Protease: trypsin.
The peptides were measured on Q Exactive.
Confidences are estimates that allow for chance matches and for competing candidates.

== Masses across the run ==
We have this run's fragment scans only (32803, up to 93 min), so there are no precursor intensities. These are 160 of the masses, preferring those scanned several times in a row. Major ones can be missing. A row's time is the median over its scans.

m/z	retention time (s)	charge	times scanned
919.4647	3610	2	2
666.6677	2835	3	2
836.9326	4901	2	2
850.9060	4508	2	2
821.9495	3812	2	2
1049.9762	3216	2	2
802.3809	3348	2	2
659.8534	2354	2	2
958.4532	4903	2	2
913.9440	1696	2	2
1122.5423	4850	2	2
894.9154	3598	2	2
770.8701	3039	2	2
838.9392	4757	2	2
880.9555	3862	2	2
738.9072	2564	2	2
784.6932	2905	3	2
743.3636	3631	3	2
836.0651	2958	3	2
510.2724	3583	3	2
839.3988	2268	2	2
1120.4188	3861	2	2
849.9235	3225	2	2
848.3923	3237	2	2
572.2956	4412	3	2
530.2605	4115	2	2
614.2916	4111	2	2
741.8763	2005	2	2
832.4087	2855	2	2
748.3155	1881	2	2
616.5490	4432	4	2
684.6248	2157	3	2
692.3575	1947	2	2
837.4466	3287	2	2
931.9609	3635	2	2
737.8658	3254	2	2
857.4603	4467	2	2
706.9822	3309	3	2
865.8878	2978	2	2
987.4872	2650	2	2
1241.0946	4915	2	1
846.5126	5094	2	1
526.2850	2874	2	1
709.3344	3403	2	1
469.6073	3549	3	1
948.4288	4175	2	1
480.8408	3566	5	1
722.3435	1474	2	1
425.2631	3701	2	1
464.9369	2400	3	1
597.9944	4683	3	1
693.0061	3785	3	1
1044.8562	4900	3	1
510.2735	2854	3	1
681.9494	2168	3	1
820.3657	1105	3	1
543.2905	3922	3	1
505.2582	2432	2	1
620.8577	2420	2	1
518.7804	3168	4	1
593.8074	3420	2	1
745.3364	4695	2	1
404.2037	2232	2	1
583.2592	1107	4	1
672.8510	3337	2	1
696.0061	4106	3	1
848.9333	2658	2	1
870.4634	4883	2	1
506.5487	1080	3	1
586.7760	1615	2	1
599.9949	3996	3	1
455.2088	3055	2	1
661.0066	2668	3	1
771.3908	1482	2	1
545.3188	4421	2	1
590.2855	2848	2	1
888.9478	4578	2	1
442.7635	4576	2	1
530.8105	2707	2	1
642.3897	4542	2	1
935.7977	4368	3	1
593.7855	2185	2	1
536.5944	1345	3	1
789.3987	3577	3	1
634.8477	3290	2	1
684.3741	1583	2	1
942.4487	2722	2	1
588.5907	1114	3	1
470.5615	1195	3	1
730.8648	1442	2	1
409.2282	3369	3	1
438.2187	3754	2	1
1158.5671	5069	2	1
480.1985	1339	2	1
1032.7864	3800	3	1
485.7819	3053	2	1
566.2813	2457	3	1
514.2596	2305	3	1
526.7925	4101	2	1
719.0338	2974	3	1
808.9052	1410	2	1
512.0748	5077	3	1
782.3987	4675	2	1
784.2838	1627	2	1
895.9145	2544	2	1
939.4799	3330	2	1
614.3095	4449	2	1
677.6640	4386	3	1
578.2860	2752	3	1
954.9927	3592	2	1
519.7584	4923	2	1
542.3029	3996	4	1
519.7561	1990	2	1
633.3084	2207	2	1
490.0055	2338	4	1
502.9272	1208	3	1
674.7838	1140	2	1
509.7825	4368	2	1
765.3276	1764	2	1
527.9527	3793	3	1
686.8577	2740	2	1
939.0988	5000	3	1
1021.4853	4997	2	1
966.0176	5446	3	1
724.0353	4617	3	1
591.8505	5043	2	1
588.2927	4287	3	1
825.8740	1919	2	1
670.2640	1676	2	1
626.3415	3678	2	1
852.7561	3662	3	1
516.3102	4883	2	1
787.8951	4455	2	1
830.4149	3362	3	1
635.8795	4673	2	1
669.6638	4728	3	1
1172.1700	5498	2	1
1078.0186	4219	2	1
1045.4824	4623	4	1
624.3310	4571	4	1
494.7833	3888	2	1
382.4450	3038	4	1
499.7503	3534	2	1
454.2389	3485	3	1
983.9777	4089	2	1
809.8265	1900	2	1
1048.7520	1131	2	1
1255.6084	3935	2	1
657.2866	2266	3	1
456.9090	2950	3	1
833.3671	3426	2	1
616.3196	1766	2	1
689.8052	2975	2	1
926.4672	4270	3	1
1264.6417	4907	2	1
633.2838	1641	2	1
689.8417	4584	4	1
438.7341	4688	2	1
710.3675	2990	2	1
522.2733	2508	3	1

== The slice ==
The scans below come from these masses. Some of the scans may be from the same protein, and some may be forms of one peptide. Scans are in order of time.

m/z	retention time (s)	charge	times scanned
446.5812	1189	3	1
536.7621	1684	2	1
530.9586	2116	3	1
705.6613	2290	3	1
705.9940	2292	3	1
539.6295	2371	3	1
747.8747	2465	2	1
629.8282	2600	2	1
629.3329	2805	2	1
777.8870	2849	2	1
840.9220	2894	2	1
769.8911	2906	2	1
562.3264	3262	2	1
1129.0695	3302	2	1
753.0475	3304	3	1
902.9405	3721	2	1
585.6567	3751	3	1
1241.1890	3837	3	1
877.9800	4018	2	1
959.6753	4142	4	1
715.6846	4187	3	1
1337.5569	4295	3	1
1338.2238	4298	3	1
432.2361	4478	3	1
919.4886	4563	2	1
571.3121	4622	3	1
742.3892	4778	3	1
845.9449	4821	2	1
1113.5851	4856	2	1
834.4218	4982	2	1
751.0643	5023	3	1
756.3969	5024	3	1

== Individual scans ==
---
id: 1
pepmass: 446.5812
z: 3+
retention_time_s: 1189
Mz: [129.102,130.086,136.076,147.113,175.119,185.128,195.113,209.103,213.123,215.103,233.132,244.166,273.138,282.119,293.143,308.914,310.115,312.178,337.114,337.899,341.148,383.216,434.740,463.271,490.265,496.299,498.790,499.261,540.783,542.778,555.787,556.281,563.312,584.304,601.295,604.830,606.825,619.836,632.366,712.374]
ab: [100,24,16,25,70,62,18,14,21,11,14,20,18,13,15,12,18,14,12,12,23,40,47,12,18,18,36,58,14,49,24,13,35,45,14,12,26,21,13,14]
Peptide matches:
1. [+26.0157]-VSEAHRETVRK: 85%
Peaks accounted for:
m/z 129.10: y_1-H2O
m/z 185.13: a_2
m/z 498.79: y_8++
m/z 563.31: y_9++
m/z 606.83: y_10++
m/z 147.11: y_1
m/z 130.09: y_1-NH3
m/z 213.12: b_2
m/z 195.11: b_2-H2O
m/z 632.37: y_5
m/z 463.27: y_7++

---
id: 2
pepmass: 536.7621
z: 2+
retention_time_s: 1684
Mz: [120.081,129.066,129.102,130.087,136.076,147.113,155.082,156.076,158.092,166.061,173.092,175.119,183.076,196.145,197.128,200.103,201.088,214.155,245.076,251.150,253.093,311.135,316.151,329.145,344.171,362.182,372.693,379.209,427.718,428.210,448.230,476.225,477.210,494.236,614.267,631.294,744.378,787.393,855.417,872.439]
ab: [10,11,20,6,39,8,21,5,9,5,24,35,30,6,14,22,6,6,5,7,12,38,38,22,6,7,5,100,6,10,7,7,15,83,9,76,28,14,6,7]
Peptide matches:
1. EAQIHDGFR: 99%
Peaks accounted for:
m/z 379.21: y_3
m/z 494.24: y_4
m/z 631.29: y_5
m/z 316.15: y_5++
m/z 311.14: b_3-H2O
m/z 175.12: y_1
m/z 183.08: b_2-H2O
m/z 744.38: y_6
m/z 173.09: a_2
m/z 200.10: internal AQ
m/z 329.15: b_3
m/z 477.21: y_4-NH3
m/z 253.09: internal HD
m/z 120.08: immonium F
m/z 428.21: y_7-NH3++
m/z 158.09: y_1-NH3
m/z 614.27: y_5-NH3
m/z 872.44: y_7
m/z 251.15: internal IH
m/z 476.23: y_4-H2O
m/z 362.18: y_3-NH3
m/z 201.09: b_2
m/z 427.72: y_7-H2O++
m/z 855.42: y_7-NH3
m/z 372.69: y_6++

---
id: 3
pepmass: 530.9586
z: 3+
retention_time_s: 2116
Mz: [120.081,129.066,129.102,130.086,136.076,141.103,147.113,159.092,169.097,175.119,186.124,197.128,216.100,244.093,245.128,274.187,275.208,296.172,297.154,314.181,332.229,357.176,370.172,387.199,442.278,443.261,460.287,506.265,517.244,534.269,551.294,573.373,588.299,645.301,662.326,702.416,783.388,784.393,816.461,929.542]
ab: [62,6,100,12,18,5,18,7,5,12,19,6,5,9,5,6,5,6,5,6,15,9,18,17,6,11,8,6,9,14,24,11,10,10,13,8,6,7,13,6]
Peptide matches:
1. KGSNFQLNELQGKK: 99%
Peaks accounted for:
m/z 129.10: y_1-H2O
m/z 120.08: immonium F
m/z 186.12: b_2
m/z 370.17: b_4-NH3
m/z 147.11: y_1
m/z 387.20: b_4
m/z 332.23: y_3
m/z 534.27: b_5
m/z 662.33: b_6
m/z 816.46: y_7
m/z 130.09: y_1-NH3
m/z 443.26: y_4-NH3
m/z 573.37: y_5
m/z 645.30: b_6-NH3
m/z 517.24: b_5-NH3
m/z 357.18: internal LNE
m/z 244.09: internal NE
m/z 460.29: y_4
m/z 702.42: y_6
m/z 442.28: y_4-H2O
m/z 314.18: internal QGK
m/z 929.54: y_8
m/z 169.10: b_2-NH3
m/z 275.21: y_2
m/z 216.10: internal NE-CO

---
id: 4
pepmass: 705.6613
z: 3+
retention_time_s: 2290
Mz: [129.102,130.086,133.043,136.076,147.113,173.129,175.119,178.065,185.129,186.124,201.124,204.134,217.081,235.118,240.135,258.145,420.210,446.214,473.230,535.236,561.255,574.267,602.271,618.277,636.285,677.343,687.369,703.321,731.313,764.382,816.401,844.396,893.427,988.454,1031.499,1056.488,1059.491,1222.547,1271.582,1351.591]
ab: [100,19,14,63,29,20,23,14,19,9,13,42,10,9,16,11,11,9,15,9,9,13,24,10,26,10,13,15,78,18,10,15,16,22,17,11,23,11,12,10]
Peptide matches:
1. RGVC[+57.0215]EEISGAYEKTDTDGK: 99%
Peaks accounted for:
m/z 129.10: y_1-H2O
m/z 731.31: b_6
m/z 136.08: immonium Y
m/z 204.13: y_2
m/z 147.11: y_1
m/z 636.29: y_6
m/z 602.27: b_5
m/z 1059.49: b_10
m/z 988.45: b_9
m/z 173.13: internal IS-CO
m/z 130.09: y_1-NH3
m/z 764.38: y_7
m/z 1031.50: a_10
m/z 240.14: internal EK-H2O
m/z 893.43: y_8
m/z 703.32: a_6
m/z 473.23: b_4
m/z 844.40: b_7
m/z 133.04: immonium C(cam)
m/z 201.12: internal IS
m/z 1271.58: y_12
m/z 1056.49: y_9
m/z 420.21: y_4
m/z 1222.55: b_11
m/z 258.15: internal EK
m/z 1351.59: b_12
m/z 217.08: internal TD
m/z 618.28: y_6-H2O
m/z 816.40: a_7
m/z 186.12: y_2-H2O
m/z 535.24: y_5

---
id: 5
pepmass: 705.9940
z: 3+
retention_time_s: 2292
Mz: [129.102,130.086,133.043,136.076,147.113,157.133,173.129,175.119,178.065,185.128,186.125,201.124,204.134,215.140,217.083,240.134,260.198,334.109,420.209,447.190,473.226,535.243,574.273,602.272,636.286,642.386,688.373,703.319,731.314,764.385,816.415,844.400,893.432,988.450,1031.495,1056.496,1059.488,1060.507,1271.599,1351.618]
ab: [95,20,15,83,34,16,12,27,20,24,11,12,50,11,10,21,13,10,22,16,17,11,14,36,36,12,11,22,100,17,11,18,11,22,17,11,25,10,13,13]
Peptide matches:
1. RGVC[+57.0215]EEISGAYEKTDTDGK at M+1: 99%
Peaks accounted for:
m/z 731.31: b_6
m/z 129.10: y_1-H2O
m/z 136.08: immonium Y
m/z 204.13: y_2
m/z 602.27: b_5
m/z 636.29: y_6
m/z 147.11: y_1
m/z 1059.49: b_10
m/z 988.45: b_9
m/z 420.21: y_4
m/z 703.32: a_6
m/z 130.09: y_1-NH3
m/z 844.40: b_7
m/z 764.39: y_7
m/z 473.23: b_4
m/z 1031.50: a_10
m/z 133.04: immonium C(cam)
m/z 574.27: a_5
m/z 1351.62: b_12
m/z 201.12: internal IS
m/z 173.13: internal IS-CO
m/z 1056.50: y_9
m/z 535.24: y_5
m/z 186.13: y_2-H2O
m/z 893.43: y_8
m/z 217.08: internal TD

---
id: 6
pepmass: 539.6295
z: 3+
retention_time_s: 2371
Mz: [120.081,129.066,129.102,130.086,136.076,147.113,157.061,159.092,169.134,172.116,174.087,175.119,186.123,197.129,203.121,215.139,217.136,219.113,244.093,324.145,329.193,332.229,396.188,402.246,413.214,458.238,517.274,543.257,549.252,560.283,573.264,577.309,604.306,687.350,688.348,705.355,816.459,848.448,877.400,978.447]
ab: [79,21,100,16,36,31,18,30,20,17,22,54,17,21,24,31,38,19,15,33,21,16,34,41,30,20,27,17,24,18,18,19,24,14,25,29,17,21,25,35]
Peptide matches:
1. [+26.0157]-KGSNFQLNELQGKK: 35%
Peaks accounted for:
m/z 129.10: y_1-H2O
m/z 120.08: immonium F
m/z 396.19: b_4-NH3
m/z 147.11: y_1
m/z 413.21: b_4
m/z 688.35: b_6
m/z 458.24: b_8++
m/z 560.28: b_5
m/z 543.26: b_5-NH3
m/z 816.46: y_7
m/z 332.23: y_3
m/z 130.09: y_1-NH3

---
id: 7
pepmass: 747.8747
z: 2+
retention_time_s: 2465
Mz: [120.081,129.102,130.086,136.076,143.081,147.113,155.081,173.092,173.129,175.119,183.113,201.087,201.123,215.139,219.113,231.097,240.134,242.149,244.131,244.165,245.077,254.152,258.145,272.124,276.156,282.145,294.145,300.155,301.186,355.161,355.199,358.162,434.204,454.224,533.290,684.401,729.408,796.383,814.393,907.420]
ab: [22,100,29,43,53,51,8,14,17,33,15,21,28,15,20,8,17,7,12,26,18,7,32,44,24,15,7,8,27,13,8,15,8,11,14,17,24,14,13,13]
Peptide matches:
1. AAEVTVQSSGTFST[-18.0106]K: 15%
2. AAEVTVQSSGTFS[-18.0106]TK: 10%
3. AAEVTVQSSGT[-18.0106]FSTK: 5%
Peaks accounted for, assuming the first:
m/z 129.10: y_1-H2O
m/z 143.08: b_2
m/z 147.11: y_1
m/z 272.12: b_3
m/z 130.09: y_1-NH3
m/z 120.08: immonium F
m/z 796.38: y_8
m/z 907.42: y_9-NH3
m/z 244.13: a_3
m/z 454.22: b_5-H2O
m/z 300.16: y_3-NH3

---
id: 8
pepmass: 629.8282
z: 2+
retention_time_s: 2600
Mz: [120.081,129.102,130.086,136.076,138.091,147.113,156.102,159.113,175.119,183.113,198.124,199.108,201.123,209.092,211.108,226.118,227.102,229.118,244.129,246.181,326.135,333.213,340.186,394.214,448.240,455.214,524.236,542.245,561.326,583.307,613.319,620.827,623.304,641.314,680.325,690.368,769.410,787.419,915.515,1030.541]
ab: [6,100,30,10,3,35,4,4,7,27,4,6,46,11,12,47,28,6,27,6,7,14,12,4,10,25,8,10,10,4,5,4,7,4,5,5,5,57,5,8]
Peptide matches:
1. ELPDSKDVVEK: 20%
2. IDPESGDLIATK: 5%
Peaks accounted for, assuming the first:
m/z 129.10: y_1-H2O
m/z 787.42: y_7-NH3
m/z 147.11: y_1
m/z 130.09: y_1-NH3
m/z 455.21: b_4
m/z 340.19: b_3
m/z 542.25: b_5
m/z 524.24: b_5-H2O
m/z 394.21: y_7-NH3++
m/z 620.83: precursor-H2O++

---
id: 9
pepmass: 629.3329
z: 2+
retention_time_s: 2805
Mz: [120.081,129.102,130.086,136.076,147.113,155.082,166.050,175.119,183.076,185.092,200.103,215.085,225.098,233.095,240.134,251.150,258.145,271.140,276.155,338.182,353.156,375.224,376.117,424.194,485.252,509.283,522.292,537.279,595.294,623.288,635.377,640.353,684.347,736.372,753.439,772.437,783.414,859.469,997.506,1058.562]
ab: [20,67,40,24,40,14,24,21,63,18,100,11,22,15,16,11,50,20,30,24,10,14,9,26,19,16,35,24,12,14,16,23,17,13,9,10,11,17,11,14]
Peptide matches:
1. AQAQSHIFVEK: 99%
Peaks accounted for:
m/z 200.10: b_2
m/z 129.10: y_1-H2O
m/z 183.08: b_2-NH3
m/z 258.15: y_2-H2O
m/z 147.11: y_1
m/z 130.09: y_1-NH3
m/z 522.29: y_4
m/z 276.16: y_2
m/z 424.19: internal AQSH
m/z 338.18: internal SHI
m/z 225.10: internal SH
m/z 271.14: b_3
m/z 120.08: immonium F
m/z 485.25: internal SHIF
m/z 859.47: y_7
m/z 635.38: y_5
m/z 375.22: y_3
m/z 623.29: b_6
m/z 1058.56: y_9
m/z 736.37: b_7
m/z 595.29: a_6
m/z 251.15: internal HI
m/z 353.16: internal QSH
m/z 772.44: y_6

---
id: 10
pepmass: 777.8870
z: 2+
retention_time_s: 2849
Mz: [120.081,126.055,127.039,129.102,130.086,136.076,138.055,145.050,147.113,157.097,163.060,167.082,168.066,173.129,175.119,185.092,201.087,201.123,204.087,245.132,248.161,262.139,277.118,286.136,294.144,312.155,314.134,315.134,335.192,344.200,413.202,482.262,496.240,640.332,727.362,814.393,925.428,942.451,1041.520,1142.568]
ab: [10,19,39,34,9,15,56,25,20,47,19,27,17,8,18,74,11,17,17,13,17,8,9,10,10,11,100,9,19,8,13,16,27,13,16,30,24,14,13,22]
Peptide matches:
1. [+42.0106]-AAEVTVQSSGTFSTK: 85%
Peaks accounted for:
m/z 314.13: b_3
m/z 185.09: b_2
m/z 157.10: a_2
m/z 129.10: y_1-H2O
m/z 814.39: y_8
m/z 167.08: b_2-H2O
m/z 496.24: b_5-H2O
m/z 925.43: y_9-NH3
m/z 1142.57: y_11
m/z 147.11: y_1
m/z 335.19: y_3
m/z 248.16: y_2
m/z 201.12: internal VT
m/z 482.26: y_4
m/z 727.36: y_7
m/z 942.45: y_9
m/z 413.20: b_4
m/z 1041.52: y_10
m/z 640.33: y_6
m/z 201.09: internal AE
m/z 120.08: immonium F
m/z 286.14: a_3
m/z 130.09: y_1-NH3
m/z 173.13: internal VT-CO

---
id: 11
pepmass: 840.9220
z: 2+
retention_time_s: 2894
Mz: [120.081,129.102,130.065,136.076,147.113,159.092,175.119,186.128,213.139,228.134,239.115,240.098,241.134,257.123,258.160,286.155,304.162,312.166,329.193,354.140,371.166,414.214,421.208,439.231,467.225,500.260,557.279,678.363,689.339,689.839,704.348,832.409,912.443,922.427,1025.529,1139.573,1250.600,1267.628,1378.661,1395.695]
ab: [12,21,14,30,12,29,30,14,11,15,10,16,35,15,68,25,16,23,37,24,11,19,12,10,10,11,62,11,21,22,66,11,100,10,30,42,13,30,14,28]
Peptide matches:
1. WVQQNIAHFGGNPGR: 99%
Peaks accounted for:
m/z 912.44: y_9
m/z 258.16: a_2
m/z 704.35: y_7
m/z 557.28: y_6
m/z 1139.57: y_11
m/z 329.19: y_3
m/z 1267.63: y_12
m/z 1025.53: y_10
m/z 175.12: y_1
m/z 159.09: immonium W
m/z 1395.70: y_13
m/z 286.16: b_2
m/z 312.17: y_3-NH3
m/z 689.84: y_13-NH3++
m/z 414.21: b_3
m/z 228.13: internal VQ
m/z 257.12: internal QQ
m/z 1378.66: y_13-NH3
m/z 1250.60: y_12-NH3
m/z 120.08: immonium F
m/z 421.21: y_8++
m/z 832.41: precursor-NH3++
m/z 371.17: internal QQN
m/z 500.26: y_5

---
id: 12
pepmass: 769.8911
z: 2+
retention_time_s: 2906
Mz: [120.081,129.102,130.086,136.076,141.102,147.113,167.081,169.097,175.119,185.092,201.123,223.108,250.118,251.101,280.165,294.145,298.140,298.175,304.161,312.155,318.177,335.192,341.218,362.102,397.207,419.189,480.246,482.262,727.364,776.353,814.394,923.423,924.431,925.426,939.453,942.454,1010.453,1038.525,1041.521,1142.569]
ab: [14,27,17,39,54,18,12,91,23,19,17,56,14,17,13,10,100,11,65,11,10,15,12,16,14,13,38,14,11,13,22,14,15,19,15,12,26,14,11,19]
Compared with scan 10, this peptide measures about 15.99 Da lighter. The peaks in common include that scan's y_1, y_3, y_4, y_7, y_8, y_9, y_10 and y_11. Shifted by that mass: scan 10's b_2 to 169.10, b_3 to 298.14, b_4 to 397.21.
Peptide matches:
1. [+26.0157]-AAEVTVQSSGTFSTK: 85%
Peaks accounted for:
m/z 298.14: b_3
m/z 169.10: b_2
m/z 141.10: a_2
m/z 480.25: b_5-H2O
m/z 129.10: y_1-H2O
m/z 814.39: y_8
m/z 925.43: y_9-NH3
m/z 1142.57: y_11
m/z 147.11: y_1
m/z 201.12: internal VT
m/z 130.09: y_1-NH3
m/z 335.19: y_3
m/z 482.26: y_4
m/z 120.08: immonium F
m/z 397.21: b_4
m/z 942.45: y_9
m/z 727.36: y_7
m/z 1041.52: y_10

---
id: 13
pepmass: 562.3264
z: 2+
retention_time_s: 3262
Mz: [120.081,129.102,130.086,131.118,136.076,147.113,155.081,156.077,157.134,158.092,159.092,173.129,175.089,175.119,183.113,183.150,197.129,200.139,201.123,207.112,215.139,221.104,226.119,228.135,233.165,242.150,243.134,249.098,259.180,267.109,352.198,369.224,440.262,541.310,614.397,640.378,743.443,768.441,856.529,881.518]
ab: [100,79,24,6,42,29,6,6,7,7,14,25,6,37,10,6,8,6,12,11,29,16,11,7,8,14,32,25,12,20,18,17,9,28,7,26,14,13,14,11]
Peptide matches:
1. LELQVTAPPR: 99%
Peaks accounted for:
m/z 175.12: y_1
m/z 243.13: b_2
m/z 215.14: a_2
m/z 541.31: y_5
m/z 640.38: y_6
m/z 352.20: y_3-NH3
m/z 369.22: y_3
m/z 768.44: y_7
m/z 881.52: y_8
m/z 440.26: y_4
m/z 158.09: y_1-NH3

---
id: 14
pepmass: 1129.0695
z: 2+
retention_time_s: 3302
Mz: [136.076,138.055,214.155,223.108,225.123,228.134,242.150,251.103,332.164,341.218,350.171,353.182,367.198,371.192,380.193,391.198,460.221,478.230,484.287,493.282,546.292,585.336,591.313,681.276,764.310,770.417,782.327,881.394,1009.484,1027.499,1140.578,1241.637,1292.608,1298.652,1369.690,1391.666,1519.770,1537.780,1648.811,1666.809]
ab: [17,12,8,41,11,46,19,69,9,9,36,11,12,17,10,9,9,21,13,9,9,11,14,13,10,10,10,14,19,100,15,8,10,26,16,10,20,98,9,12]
Peptide matches:
1. SYVQLEPAAGTLPC[+57.0215]GQTHTVK: 99%
Peaks accounted for:
m/z 1027.50: y_9
m/z 1537.78: y_15
m/z 251.10: b_2
m/z 228.13: internal VQ
m/z 223.11: a_2
m/z 350.17: b_3
m/z 1298.65: y_12
m/z 478.23: b_4
m/z 1519.77: y_15-H2O
m/z 1009.48: y_9-H2O
m/z 242.15: internal QL
m/z 371.19: internal QLE
m/z 136.08: immonium Y
m/z 1369.69: y_13
m/z 1140.58: y_10
m/z 591.31: b_5
m/z 484.29: y_4
m/z 681.28: internal PC[+57.0215]GQTH
m/z 1666.81: y_16
m/z 353.18: internal QLE-H2O
m/z 585.34: y_5
m/z 770.42: y_7
m/z 460.22: b_4-H2O
m/z 341.22: internal VQL
m/z 391.20: internal YVQ
m/z 332.16: b_3-H2O
m/z 1648.81: y_16-H2O
m/z 214.16: internal QL-CO
m/z 1241.64: y_11

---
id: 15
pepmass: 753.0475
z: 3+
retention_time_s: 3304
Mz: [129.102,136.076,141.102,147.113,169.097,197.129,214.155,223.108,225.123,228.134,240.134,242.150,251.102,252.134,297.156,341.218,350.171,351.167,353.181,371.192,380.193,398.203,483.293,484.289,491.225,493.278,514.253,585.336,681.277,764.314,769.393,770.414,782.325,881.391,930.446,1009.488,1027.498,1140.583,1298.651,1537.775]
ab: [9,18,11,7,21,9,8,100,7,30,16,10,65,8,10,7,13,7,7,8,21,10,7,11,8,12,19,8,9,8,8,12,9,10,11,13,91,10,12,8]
The same neutral mass as scan 14, at another charge and at about the same time. Recurring here: that scan's b_3, y_4, y_5, y_7, y_9, y_10, y_12 and y_15.
Peptide matches:
1. SYVQLEPAAGTLPC[+57.0215]GQTHTVK: 99%
Peaks accounted for:
m/z 223.11: a_2
m/z 1027.50: y_9
m/z 251.10: b_2
m/z 228.13: internal VQ
m/z 169.10: internal PA
m/z 514.25: y_9++
m/z 136.08: immonium Y
m/z 240.13: internal PAA
m/z 350.17: b_3
m/z 1009.49: y_9-H2O
m/z 770.41: y_7
m/z 1298.65: y_12
m/z 484.29: y_4
m/z 141.10: internal PA-CO
m/z 930.45: y_8
m/z 398.20: internal PAAGT
m/z 1140.58: y_10
m/z 242.15: internal QL
m/z 297.16: internal PAAG
m/z 681.28: internal PC[+57.0215]GQTH
m/z 129.10: y_1-H2O
m/z 585.34: y_5
m/z 371.19: internal QLE
m/z 214.16: internal QL-CO
m/z 769.39: y_15++
m/z 1537.78: y_15
m/z 147.11: y_1
m/z 341.22: internal VQL
m/z 353.18: internal QLE-H2O

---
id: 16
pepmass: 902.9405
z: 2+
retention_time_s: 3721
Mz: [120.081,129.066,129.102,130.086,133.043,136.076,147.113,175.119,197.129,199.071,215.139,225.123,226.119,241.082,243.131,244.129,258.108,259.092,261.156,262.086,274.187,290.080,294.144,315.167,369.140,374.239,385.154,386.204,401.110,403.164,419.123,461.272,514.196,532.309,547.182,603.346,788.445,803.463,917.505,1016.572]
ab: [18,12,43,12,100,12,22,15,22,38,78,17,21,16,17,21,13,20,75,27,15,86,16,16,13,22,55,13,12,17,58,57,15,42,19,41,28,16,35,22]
Peptide matches:
1. EIC[+57.0215]EEQVNSLAASINK: 99%
Peaks accounted for:
m/z 133.04: immonium C(cam)
m/z 290.08: internal C[+57.0215]E
m/z 215.14: a_2
m/z 261.16: y_2
m/z 419.12: internal C[+57.0215]EE
m/z 461.27: y_4
m/z 385.15: b_3-H2O
m/z 129.10: y_1-H2O
m/z 532.31: y_5
m/z 603.35: y_6
m/z 917.51: y_9
m/z 262.09: internal C[+57.0215]E-CO
m/z 147.11: y_1
m/z 1016.57: y_10
m/z 374.24: y_3
m/z 244.13: y_2-NH3
m/z 259.09: internal EE
m/z 547.18: internal C[+57.0215]EEQ
m/z 403.16: b_3
m/z 243.13: b_2
m/z 225.12: b_2-H2O
m/z 315.17: internal NSL
m/z 241.08: internal EE-H2O
m/z 803.46: y_8
m/z 514.20: b_4-H2O
m/z 258.11: internal EQ
m/z 386.20: internal NSLA
m/z 130.09: y_1-NH3
m/z 401.11: internal C[+57.0215]EE-H2O

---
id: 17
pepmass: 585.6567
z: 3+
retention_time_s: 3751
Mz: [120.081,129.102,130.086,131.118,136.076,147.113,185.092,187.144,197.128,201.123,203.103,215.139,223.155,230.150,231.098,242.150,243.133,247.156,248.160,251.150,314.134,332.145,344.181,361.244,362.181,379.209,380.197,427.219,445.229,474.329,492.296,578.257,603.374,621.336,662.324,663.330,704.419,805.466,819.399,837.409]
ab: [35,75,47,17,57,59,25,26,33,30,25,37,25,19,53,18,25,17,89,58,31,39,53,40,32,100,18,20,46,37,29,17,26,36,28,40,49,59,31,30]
Peptide matches:
1. LQHLEDTLTTELITK: 99%
Peaks accounted for:
m/z 379.21: b_3
m/z 248.16: y_2
m/z 129.10: y_1-H2O
m/z 147.11: y_1
m/z 805.47: y_7
m/z 251.15: internal HL
m/z 231.10: internal TE
m/z 344.18: internal TEL
m/z 704.42: y_6
m/z 130.09: y_1-NH3
m/z 445.23: internal LTTE
m/z 361.24: y_3
m/z 332.15: internal TTE
m/z 215.14: internal TL
m/z 474.33: y_4
m/z 621.34: b_5
m/z 197.13: internal TL-H2O
m/z 362.18: b_3-NH3
m/z 819.40: b_7-H2O
m/z 314.13: internal TTE-H2O
m/z 837.41: b_7
m/z 492.30: b_4
m/z 603.37: y_5
m/z 187.14: internal TL-CO
m/z 203.10: internal TT
m/z 223.16: internal HL-CO
m/z 185.09: internal TT-H2O
m/z 243.13: internal LE
m/z 230.15: y_2-H2O
m/z 242.15: b_2

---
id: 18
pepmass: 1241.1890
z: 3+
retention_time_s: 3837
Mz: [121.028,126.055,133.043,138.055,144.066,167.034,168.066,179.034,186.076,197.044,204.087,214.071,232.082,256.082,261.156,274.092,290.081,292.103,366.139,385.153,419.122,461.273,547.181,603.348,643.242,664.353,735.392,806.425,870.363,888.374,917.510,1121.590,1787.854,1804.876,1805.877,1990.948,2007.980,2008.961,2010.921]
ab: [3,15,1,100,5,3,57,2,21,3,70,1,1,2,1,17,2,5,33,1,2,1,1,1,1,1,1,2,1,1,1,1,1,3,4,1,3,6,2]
Peptide matches:
1. EIC[+57.0215]EEQVNSLAASINK plus an N-glycan near 1915 Da; its composition is open, taking the precursor as the M+2 isotope peak: 90%
Peaks accounted for:
m/z 138.06: HexNAc fragment
m/z 204.09: HexNAc
m/z 168.07: HexNAc-2H2O
m/z 366.14: HexHexNAc
m/z 186.08: HexNAc-H2O
m/z 144.07: HexNAc fragment
m/z 1805.88: Y0 iso1
m/z 2007.98: Y1
m/z 1804.88: Y0
m/z 419.12: internal C[+57.0215]EE
m/z 290.08: internal C[+57.0215]E
m/z 385.15: b_3-H2O
m/z 261.16: y_2
m/z 888.37: b_7
m/z 461.27: y_4
m/z 603.35: y_6
m/z 547.18: internal C[+57.0215]EEQ
m/z 917.51: y_9
m/z 133.04: immonium C(cam)
m/z 643.24: b_5-H2O
m/z 870.36: b_7-H2O

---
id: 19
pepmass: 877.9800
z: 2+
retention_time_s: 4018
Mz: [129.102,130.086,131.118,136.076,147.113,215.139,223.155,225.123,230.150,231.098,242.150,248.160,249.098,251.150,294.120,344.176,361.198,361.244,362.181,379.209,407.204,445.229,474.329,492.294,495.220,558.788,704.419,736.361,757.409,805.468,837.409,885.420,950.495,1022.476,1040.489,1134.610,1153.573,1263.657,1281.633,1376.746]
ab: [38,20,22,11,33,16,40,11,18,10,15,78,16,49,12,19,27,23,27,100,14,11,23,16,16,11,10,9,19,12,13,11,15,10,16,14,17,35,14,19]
Same neutral mass as scan 17, at another charge, but 4 min later. Recurring here: that scan's b_4, b_7, y_1, y_2, y_3, y_4, y_6 and y_7.
Peptide matches:
1. LQHLEDTLTTELITK: 99%
Peaks accounted for:
m/z 379.21: b_3
m/z 248.16: y_2
m/z 251.15: internal HL
m/z 223.16: internal HL-CO
m/z 129.10: y_1-H2O
m/z 1263.66: y_11
m/z 147.11: y_1
m/z 361.20: b_3-H2O
m/z 362.18: b_3-NH3
m/z 474.33: y_4
m/z 361.24: y_3
m/z 130.09: y_1-NH3
m/z 1376.75: y_12
m/z 757.41: y_13++
m/z 230.15: y_2-H2O
m/z 495.22: internal HLED
m/z 215.14: internal TL
m/z 492.29: b_4
m/z 950.50: b_8
m/z 242.15: b_2
m/z 1281.63: b_11
m/z 837.41: b_7
m/z 805.47: y_7
m/z 445.23: internal LTTE
m/z 225.12: b_2-NH3
m/z 231.10: internal TE
m/z 704.42: y_6
m/z 736.36: b_6

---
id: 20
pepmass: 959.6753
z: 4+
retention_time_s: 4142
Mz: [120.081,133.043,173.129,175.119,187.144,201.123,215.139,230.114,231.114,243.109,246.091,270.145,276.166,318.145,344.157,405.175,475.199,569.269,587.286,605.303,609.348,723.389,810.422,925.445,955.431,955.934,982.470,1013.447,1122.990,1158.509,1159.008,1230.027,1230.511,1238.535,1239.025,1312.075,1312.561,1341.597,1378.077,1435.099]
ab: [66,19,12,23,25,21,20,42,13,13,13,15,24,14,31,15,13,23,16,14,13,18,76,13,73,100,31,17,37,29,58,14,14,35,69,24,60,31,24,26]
Peptide matches:
1. LSSSFTITQNMFC[+57.0215]AGYDARPEDAC[+57.0215]QGDSGGPHVTR at M+3: 70%
2. LSSSFTITQN[+0.9840]MFC[+57.0215]AGYDARPEDAC[+57.0215]QGDSGGPHVTR at M+2: 15%
Peaks accounted for, assuming the first:
m/z 955.93: y_18++ iso1
m/z 810.42: y_8
m/z 955.43: y_18++
m/z 120.08: immonium F
m/z 1159.01: y_22++ iso1
m/z 230.11: internal TQ
m/z 1122.99: y_21++
m/z 1238.54: y_23++
m/z 344.16: internal TQN
m/z 982.47: y_10
m/z 1341.60: y_13
m/z 1158.51: y_22++
m/z 187.14: internal TI-CO
m/z 276.17: y_2
m/z 175.12: y_1
m/z 201.12: b_2
m/z 215.14: internal TI
m/z 133.04: immonium C(cam)
m/z 723.39: y_7
m/z 270.15: b_3-H2O
m/z 609.35: y_5
m/z 246.09: internal NM
m/z 475.20: internal TQNM
m/z 925.45: y_9
m/z 243.11: internal QN
m/z 173.13: a_2

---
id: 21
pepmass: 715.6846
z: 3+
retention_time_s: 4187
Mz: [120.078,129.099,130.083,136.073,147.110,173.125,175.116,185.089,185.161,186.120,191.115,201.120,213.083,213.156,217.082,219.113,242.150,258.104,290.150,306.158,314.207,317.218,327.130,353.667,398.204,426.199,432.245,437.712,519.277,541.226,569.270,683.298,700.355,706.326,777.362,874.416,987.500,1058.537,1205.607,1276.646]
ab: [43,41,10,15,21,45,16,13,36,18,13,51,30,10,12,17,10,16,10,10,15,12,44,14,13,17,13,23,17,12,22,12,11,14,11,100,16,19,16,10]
Peptide matches:
1. SGIPDNVDAAFALPAHSYSGR: 90%
Peaks accounted for:
m/z 874.42: y_8
m/z 327.13: internal PDN
m/z 437.71: y_8++
m/z 569.27: y_5
m/z 1058.54: y_10
m/z 426.20: internal PDNV
m/z 987.50: y_9
m/z 1205.61: y_11
m/z 706.33: y_6
m/z 353.67: y_6++
m/z 541.23: internal PDNVD
m/z 777.36: y_7
m/z 1276.65: y_12
m/z 290.15: internal AAF
m/z 306.16: internal PAH

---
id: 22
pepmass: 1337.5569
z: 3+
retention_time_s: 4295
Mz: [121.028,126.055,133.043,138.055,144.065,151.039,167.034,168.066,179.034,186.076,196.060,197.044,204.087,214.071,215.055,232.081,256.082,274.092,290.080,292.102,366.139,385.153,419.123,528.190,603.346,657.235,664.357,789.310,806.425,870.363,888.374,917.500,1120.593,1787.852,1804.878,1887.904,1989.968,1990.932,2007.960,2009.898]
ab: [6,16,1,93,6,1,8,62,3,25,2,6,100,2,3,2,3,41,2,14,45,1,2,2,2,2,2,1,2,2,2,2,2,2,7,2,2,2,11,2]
Peptide matches:
1. EIC[+57.0215]EEQVNSLAASIN[+2204.7724]K at M+1: 90%
Peaks accounted for:
m/z 204.09: HexNAc
m/z 138.06: HexNAc fragment
m/z 168.07: HexNAc-2H2O
m/z 366.14: HexHexNAc
m/z 274.09: NeuAc-H2O
m/z 186.08: HexNAc-H2O
m/z 292.10: NeuAc
m/z 2007.96: Y1
m/z 1804.88: Y0
m/z 144.07: HexNAc fragment
m/z 419.12: internal C[+57.0215]EE
m/z 888.37: b_7
m/z 528.19: Hex2HexNAc
m/z 917.50: y_9
m/z 290.08: internal C[+57.0215]E
m/z 657.24: HexHexNAcNeuAc
m/z 603.35: y_6
m/z 870.36: b_7-H2O
m/z 385.15: b_3-H2O
m/z 133.04: immonium C(cam)
m/z 789.31: b_6

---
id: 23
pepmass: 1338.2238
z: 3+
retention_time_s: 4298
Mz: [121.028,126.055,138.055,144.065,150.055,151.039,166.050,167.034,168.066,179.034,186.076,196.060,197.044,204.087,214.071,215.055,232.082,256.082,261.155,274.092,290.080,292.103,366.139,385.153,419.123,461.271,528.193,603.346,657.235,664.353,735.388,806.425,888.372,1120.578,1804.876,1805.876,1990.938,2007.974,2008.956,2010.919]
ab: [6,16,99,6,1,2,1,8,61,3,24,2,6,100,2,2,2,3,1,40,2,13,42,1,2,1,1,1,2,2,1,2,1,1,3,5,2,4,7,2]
Peptide matches:
1. EIC[+57.0215]EEQVNSLAASINK carrying about 2206 Da of N-glycan of unsettled composition, taking the precursor as the M+2 isotope peak: 90%
Peaks accounted for:
m/z 204.09: HexNAc
m/z 138.06: HexNAc fragment
m/z 168.07: HexNAc-2H2O
m/z 366.14: HexHexNAc
m/z 274.09: NeuAc-H2O
m/z 186.08: HexNAc-H2O
m/z 292.10: NeuAc
m/z 144.07: HexNAc fragment
m/z 1805.88: Y0 iso1
m/z 2007.97: Y1
m/z 1804.88: Y0
m/z 290.08: internal C[+57.0215]E
m/z 419.12: internal C[+57.0215]EE
m/z 657.24: HexHexNAcNeuAc
m/z 888.37: b_7
m/z 528.19: Hex2HexNAc
m/z 603.35: y_6
m/z 385.15: b_3-H2O
m/z 461.27: y_4
m/z 261.16: y_2

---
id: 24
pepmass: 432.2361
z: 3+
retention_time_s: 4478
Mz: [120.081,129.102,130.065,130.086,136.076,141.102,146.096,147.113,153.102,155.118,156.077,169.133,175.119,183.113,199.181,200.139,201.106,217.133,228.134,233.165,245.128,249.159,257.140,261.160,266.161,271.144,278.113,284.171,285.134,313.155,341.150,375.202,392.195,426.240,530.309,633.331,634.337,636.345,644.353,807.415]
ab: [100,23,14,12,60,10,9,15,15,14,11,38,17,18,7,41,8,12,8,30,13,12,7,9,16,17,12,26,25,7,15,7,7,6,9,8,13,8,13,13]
Peptide matches:
1. NLFLYNVFHK: 99%
Peaks accounted for:
m/z 120.08: immonium F
m/z 136.08: immonium Y
m/z 200.14: a_2
m/z 233.17: internal LF-CO
m/z 284.17: y_2
m/z 285.13: internal FH
m/z 129.10: y_1-H2O
m/z 266.16: y_2-H2O
m/z 147.11: y_1
m/z 644.35: y_5
m/z 807.42: y_6
m/z 130.09: y_1-NH3
m/z 278.11: internal YN
m/z 261.16: internal LF
m/z 530.31: y_4
m/z 228.13: b_2
m/z 375.20: b_3
m/z 257.14: internal FH-CO

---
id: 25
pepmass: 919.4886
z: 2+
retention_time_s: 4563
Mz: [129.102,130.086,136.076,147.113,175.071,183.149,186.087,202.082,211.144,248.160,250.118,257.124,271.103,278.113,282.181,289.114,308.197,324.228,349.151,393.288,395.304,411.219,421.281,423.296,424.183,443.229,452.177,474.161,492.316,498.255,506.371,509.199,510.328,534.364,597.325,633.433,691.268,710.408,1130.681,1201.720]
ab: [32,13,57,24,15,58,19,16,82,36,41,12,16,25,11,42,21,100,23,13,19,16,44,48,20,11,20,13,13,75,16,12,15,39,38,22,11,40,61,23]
Peptide matches:
1. SSNYGQAPLPILVSYTK: 99%
Peaks accounted for:
m/z 324.23: internal LPI
m/z 211.14: internal PL
m/z 498.26: y_4
m/z 1130.68: y_10
m/z 183.15: internal PL-CO
m/z 136.08: immonium Y
m/z 423.30: internal PILV
m/z 421.28: internal PLPI
m/z 289.11: b_3
m/z 250.12: internal NY-CO
m/z 710.41: y_6
m/z 534.36: internal PLPIL
m/z 597.33: y_5
m/z 248.16: y_2
m/z 129.10: y_1-H2O
m/z 278.11: internal NY
m/z 147.11: y_1
m/z 349.15: internal YGQ
m/z 1201.72: y_11
m/z 633.43: internal PLPILV
m/z 308.20: internal PLP
m/z 424.18: a_4
m/z 452.18: b_4
m/z 186.09: internal GQ
m/z 202.08: internal SN
m/z 271.10: b_3-H2O
m/z 411.22: y_3
m/z 510.33: internal PILVS
m/z 175.07: b_2
m/z 130.09: y_1-NH3
m/z 509.20: b_5
m/z 257.12: internal GQA
m/z 691.27: b_7-NH3
m/z 282.18: internal APL

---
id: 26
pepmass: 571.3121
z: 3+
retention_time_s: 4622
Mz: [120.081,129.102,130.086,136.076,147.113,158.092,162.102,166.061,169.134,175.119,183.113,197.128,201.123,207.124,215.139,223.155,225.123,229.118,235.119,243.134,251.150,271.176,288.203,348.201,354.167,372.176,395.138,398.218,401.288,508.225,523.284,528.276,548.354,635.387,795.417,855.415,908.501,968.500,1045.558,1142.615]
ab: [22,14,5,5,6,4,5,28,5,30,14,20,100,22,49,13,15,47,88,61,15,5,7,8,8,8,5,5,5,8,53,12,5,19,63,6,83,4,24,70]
Peptide matches:
1. VELEVPHLC[+57.0215]SFILR: 99%
Peaks accounted for:
m/z 201.12: a_2
m/z 235.12: internal PH
m/z 908.50: y_7
m/z 1142.62: y_9
m/z 795.42: y_6
m/z 243.13: internal EL
m/z 523.28: y_8++
m/z 215.14: internal EL-CO
m/z 229.12: b_2
m/z 175.12: y_1
m/z 1045.56: y_8
m/z 120.08: immonium F
m/z 207.12: internal PH-CO
m/z 197.13: internal VP
m/z 635.39: y_5
m/z 225.12: internal EL-H2O
m/z 251.15: internal HL
m/z 223.16: internal HL-CO
m/z 372.18: internal ELE
m/z 348.20: internal PHL
m/z 508.23: internal LC[+57.0215]SF
m/z 354.17: internal ELE-H2O
m/z 288.20: y_2
m/z 401.29: y_3
m/z 271.18: y_2-NH3
m/z 395.14: internal C[+57.0215]SF
m/z 548.35: y_4
m/z 169.13: internal VP-CO
m/z 158.09: y_1-NH3

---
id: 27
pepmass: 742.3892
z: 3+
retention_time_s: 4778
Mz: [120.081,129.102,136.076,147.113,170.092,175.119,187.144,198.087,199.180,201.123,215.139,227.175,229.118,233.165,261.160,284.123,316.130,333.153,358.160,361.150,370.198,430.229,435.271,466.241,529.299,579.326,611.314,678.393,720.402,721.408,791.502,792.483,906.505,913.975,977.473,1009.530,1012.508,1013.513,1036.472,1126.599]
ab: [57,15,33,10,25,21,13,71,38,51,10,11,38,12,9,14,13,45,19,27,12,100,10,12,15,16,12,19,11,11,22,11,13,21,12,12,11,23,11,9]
Peptide matches:
1. ILGDIRPEDYFDLVLFGSR: 90%
Peaks accounted for:
m/z 120.08: immonium F
m/z 199.18: a_2
m/z 136.08: immonium Y
m/z 175.12: y_1
m/z 913.98: y_15++
m/z 678.39: y_6
m/z 579.33: y_5
m/z 906.51: y_8
m/z 466.24: y_4
m/z 1009.53: b_9
m/z 227.18: b_2

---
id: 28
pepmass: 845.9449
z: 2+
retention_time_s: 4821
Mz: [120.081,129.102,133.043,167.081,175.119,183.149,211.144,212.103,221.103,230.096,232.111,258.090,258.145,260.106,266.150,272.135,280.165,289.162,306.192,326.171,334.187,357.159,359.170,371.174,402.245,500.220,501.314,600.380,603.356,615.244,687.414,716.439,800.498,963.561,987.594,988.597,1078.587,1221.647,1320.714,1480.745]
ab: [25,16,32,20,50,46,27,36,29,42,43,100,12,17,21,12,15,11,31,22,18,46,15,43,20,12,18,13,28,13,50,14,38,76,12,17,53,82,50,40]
Peptide matches:
1. LPC[+57.0215]VE[+14.0157]DYLSVVLNR: 90%
Peaks accounted for:
m/z 258.09: internal PC[+57.0215]
m/z 1221.65: y_10
m/z 963.56: y_8
m/z 1078.59: y_9
m/z 1320.71: y_11
m/z 687.41: y_6
m/z 175.12: y_1
m/z 183.15: a_2
m/z 357.16: internal PC[+57.0215]V
m/z 232.11: internal C[+57.0215]V-CO
m/z 371.17: b_3
m/z 230.10: internal PC[+57.0215]-CO
m/z 1480.75: y_12
m/z 800.50: y_7
m/z 133.04: immonium C(cam)
m/z 211.14: b_2
m/z 402.25: y_3
m/z 501.31: y_4
m/z 260.11: internal C[+57.0215]V
m/z 615.24: internal PC[+57.0215]VE[+14.0157]D
m/z 600.38: y_5
m/z 272.14: y_2-NH3
m/z 500.22: internal PC[+57.0215]VE[+14.0157]
m/z 289.16: y_2

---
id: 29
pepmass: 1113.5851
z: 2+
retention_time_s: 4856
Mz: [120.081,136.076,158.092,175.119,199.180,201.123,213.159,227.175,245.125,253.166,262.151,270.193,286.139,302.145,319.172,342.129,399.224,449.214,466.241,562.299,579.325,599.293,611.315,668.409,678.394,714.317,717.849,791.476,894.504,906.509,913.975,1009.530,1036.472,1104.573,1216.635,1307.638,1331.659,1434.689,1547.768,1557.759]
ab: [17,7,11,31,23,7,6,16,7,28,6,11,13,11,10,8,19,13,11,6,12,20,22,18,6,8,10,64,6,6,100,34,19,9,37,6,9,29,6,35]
Peptide matches:
1. ILGDIRPEDYFDLVLFGSR at M+1: 99%
Peaks accounted for:
m/z 913.98: y_15++
m/z 791.48: y_7
m/z 1216.64: y_10
m/z 1557.76: y_13
m/z 1009.53: b_9
m/z 175.12: y_1
m/z 1434.69: b_12
m/z 199.18: a_2
m/z 399.22: b_4
m/z 668.41: b_6
m/z 120.08: immonium F
m/z 227.18: b_2
m/z 286.14: internal LGD
m/z 449.21: y_4-NH3
m/z 579.33: y_5
m/z 270.19: internal IR
m/z 466.24: y_4
m/z 302.15: y_3-NH3
m/z 158.09: y_1-NH3
m/z 319.17: y_3
m/z 717.85: b_12++
m/z 1331.66: y_11
m/z 1104.57: precursor-NH3++
m/z 342.13: internal PED
m/z 136.08: immonium Y
m/z 245.13: y_2-NH3
m/z 894.50: b_8
m/z 262.15: y_2
m/z 1547.77: b_13
m/z 906.51: y_8
m/z 678.39: y_6
m/z 213.16: internal LV
m/z 562.30: y_5-NH3

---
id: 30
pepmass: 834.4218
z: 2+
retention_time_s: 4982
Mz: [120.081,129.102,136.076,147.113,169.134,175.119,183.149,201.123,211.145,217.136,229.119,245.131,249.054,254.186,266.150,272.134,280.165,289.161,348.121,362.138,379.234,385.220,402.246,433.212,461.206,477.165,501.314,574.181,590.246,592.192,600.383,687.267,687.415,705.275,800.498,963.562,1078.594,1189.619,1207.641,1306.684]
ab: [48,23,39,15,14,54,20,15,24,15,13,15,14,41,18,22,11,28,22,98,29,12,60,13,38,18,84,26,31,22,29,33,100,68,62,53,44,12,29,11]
Compared with scan 28, the neutral mass is about 23.05 Da lighter. Shared peaks include that scan's y_2, y_3, y_4, y_5, y_6, y_7, y_8 and y_9.
Peptide matches:
1. LPC[+47.9847]VEDYLSVVLNR: 90%
Peaks accounted for:
m/z 687.42: y_6
m/z 362.14: b_3
m/z 501.31: y_4
m/z 705.28: b_6
m/z 800.50: y_7
m/z 402.25: y_3
m/z 175.12: y_1
m/z 963.56: y_8
m/z 1078.59: y_9
m/z 136.08: immonium Y
m/z 461.21: b_4
m/z 687.27: b_6-H2O
m/z 590.25: b_5
m/z 1207.64: y_10
m/z 600.38: y_5
m/z 289.16: y_2
m/z 211.15: b_2
m/z 592.19: internal PC[+47.9847]VED
m/z 272.13: y_2-NH3
m/z 348.12: internal PC[+47.9847]V
m/z 183.15: a_2
m/z 477.17: internal PC[+47.9847]VE
m/z 201.12: internal LS
m/z 249.05: internal PC[+47.9847]
m/z 229.12: internal VE
m/z 433.21: a_4
m/z 1189.62: y_10-H2O
m/z 385.22: y_3-NH3

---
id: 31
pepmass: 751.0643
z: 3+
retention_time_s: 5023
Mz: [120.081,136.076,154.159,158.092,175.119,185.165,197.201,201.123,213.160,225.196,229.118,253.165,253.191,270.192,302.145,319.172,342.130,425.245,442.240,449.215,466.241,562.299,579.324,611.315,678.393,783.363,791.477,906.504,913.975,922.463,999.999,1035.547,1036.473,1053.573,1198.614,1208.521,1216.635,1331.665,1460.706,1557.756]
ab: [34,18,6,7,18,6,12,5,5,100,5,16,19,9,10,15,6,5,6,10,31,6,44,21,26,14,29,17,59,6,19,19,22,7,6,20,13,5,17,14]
Relative to scan 27, the neutral mass is about 26.03 Da heavier. The peaks in common include scan 27's y_1, y_4, y_5, y_6, y_8 and y_15++. Moved by the same mass: that scan's b_9 to 1035.55.
Peptide matches:
1. [+26.0157]-ILGDIRPEDYFDLVLFGSR: 85%
Peaks accounted for:
m/z 225.20: a_2
m/z 913.98: y_15++
m/z 579.32: y_5
m/z 120.08: immonium F
m/z 466.24: y_4
m/z 791.48: b_7
m/z 678.39: y_6
m/z 253.19: b_2
m/z 1000.00: y_17++
m/z 1035.55: b_9
m/z 136.08: immonium Y
m/z 175.12: y_1
m/z 906.50: y_8
m/z 1460.71: b_12
m/z 319.17: y_3
m/z 1557.76: y_13
m/z 1216.64: y_10
m/z 449.22: y_4-NH3
m/z 302.15: y_3-NH3
m/z 270.19: internal IR
m/z 158.09: y_1-NH3
m/z 1053.57: y_9
m/z 342.13: internal PED
m/z 442.24: internal GDIR
m/z 1198.61: b_10
m/z 185.17: internal LV-CO
m/z 562.30: y_5-NH3
m/z 201.12: internal DI-CO
m/z 213.16: internal LV
m/z 1331.67: y_11
m/z 229.12: internal DI

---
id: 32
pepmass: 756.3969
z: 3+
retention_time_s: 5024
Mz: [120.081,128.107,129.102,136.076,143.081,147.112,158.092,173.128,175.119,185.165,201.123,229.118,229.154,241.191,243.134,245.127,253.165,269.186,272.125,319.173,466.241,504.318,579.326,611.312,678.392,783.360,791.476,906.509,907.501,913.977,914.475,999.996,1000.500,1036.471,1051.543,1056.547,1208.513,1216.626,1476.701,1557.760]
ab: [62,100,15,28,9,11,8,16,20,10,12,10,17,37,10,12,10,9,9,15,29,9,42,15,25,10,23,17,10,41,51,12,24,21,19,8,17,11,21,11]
Compared with scan 27, this peptide measures about 42.02 Da heavier. The peaks in common include that scan's y_1, y_4, y_5, y_6, y_8 and y_15++. Shifted by that mass: scan 27's b_9 to 1051.54.
Peptide matches:
1. [+42.0106]-ILGDIRPEDYFDLVLFGSR: 85%
Peaks accounted for:
m/z 128.11: a_1
m/z 120.08: immonium F
m/z 914.48: y_15++ iso1
m/z 579.33: y_5
m/z 913.98: y_15++
m/z 241.19: a_2
m/z 466.24: y_4
m/z 136.08: immonium Y
m/z 678.39: y_6
m/z 1000.50: y_17++ iso1
m/z 791.48: y_7
m/z 1476.70: b_12
m/z 175.12: y_1
m/z 1051.54: b_9
m/z 906.51: y_8
m/z 319.17: y_3
m/z 201.12: internal DI-CO
m/z 1000.00: y_17++
m/z 245.13: y_2-NH3
m/z 1216.63: y_10
m/z 1557.76: y_13
m/z 229.12: internal DI
m/z 269.19: b_2
m/z 1056.55: y_18++
m/z 158.09: y_1-NH3

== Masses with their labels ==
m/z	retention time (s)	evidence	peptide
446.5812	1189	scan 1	[+26.0157]-VSEAHRETVRK
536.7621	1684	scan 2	EAQIHDGFR
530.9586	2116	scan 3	KGSNFQLNELQGKK
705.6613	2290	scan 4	RGVC[+57.0215]EEISGAYEKTDTDGK
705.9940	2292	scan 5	RGVC[+57.0215]EEISGAYEKTDTDGK at M+1
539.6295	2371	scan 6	[+26.0157]-KGSNFQLNELQGKK (only a guess)
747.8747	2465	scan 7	AAEVTVQSSGTFST[-18.0106]K (only a guess)
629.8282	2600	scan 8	ELPDSKDVVEK (only a guess)
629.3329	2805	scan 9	AQAQSHIFVEK
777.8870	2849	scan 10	[+42.0106]-AAEVTVQSSGTFSTK
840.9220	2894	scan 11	WVQQNIAHFGGNPGR
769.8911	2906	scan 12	[+26.0157]-AAEVTVQSSGTFSTK
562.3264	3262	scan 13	LELQVTAPPR
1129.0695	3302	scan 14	SYVQLEPAAGTLPC[+57.0215]GQTHTVK
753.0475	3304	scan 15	SYVQLEPAAGTLPC[+57.0215]GQTHTVK
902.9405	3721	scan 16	EIC[+57.0215]EEQVNSLAASINK
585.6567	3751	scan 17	LQHLEDTLTTELITK
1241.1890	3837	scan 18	EIC[+57.0215]EEQVNSLAASINK carrying about 1915 Da of N-glycan of unsettled composition, taking the precursor as the M+2 isotope peak
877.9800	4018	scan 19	LQHLEDTLTTELITK
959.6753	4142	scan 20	LSSSFTITQNMFC[+57.0215]AGYDARPEDAC[+57.0215]QGDSGGPHVTR at M+3 (uncertain)
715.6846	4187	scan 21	SGIPDNVDAAFALPAHSYSGR
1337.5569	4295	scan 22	EIC[+57.0215]EEQVNSLAASIN[+2204.7724]K at M+1
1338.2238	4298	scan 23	EIC[+57.0215]EEQVNSLAASINK, glycosylated (about 2206 Da of glycan, composition uncertain), taking the precursor as the M+2 isotope peak
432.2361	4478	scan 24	NLFLYNVFHK
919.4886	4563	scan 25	SSNYGQAPLPILVSYTK
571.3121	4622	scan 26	VELEVPHLC[+57.0215]SFILR
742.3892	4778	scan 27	ILGDIRPEDYFDLVLFGSR
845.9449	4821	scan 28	LPC[+57.0215]VE[+14.0157]DYLSVVLNR
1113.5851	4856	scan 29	ILGDIRPEDYFDLVLFGSR at M+1
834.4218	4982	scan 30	LPC[+47.9847]VEDYLSVVLNR
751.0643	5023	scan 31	[+26.0157]-ILGDIRPEDYFDLVLFGSR
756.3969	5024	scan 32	[+42.0106]-ILGDIRPEDYFDLVLFGSR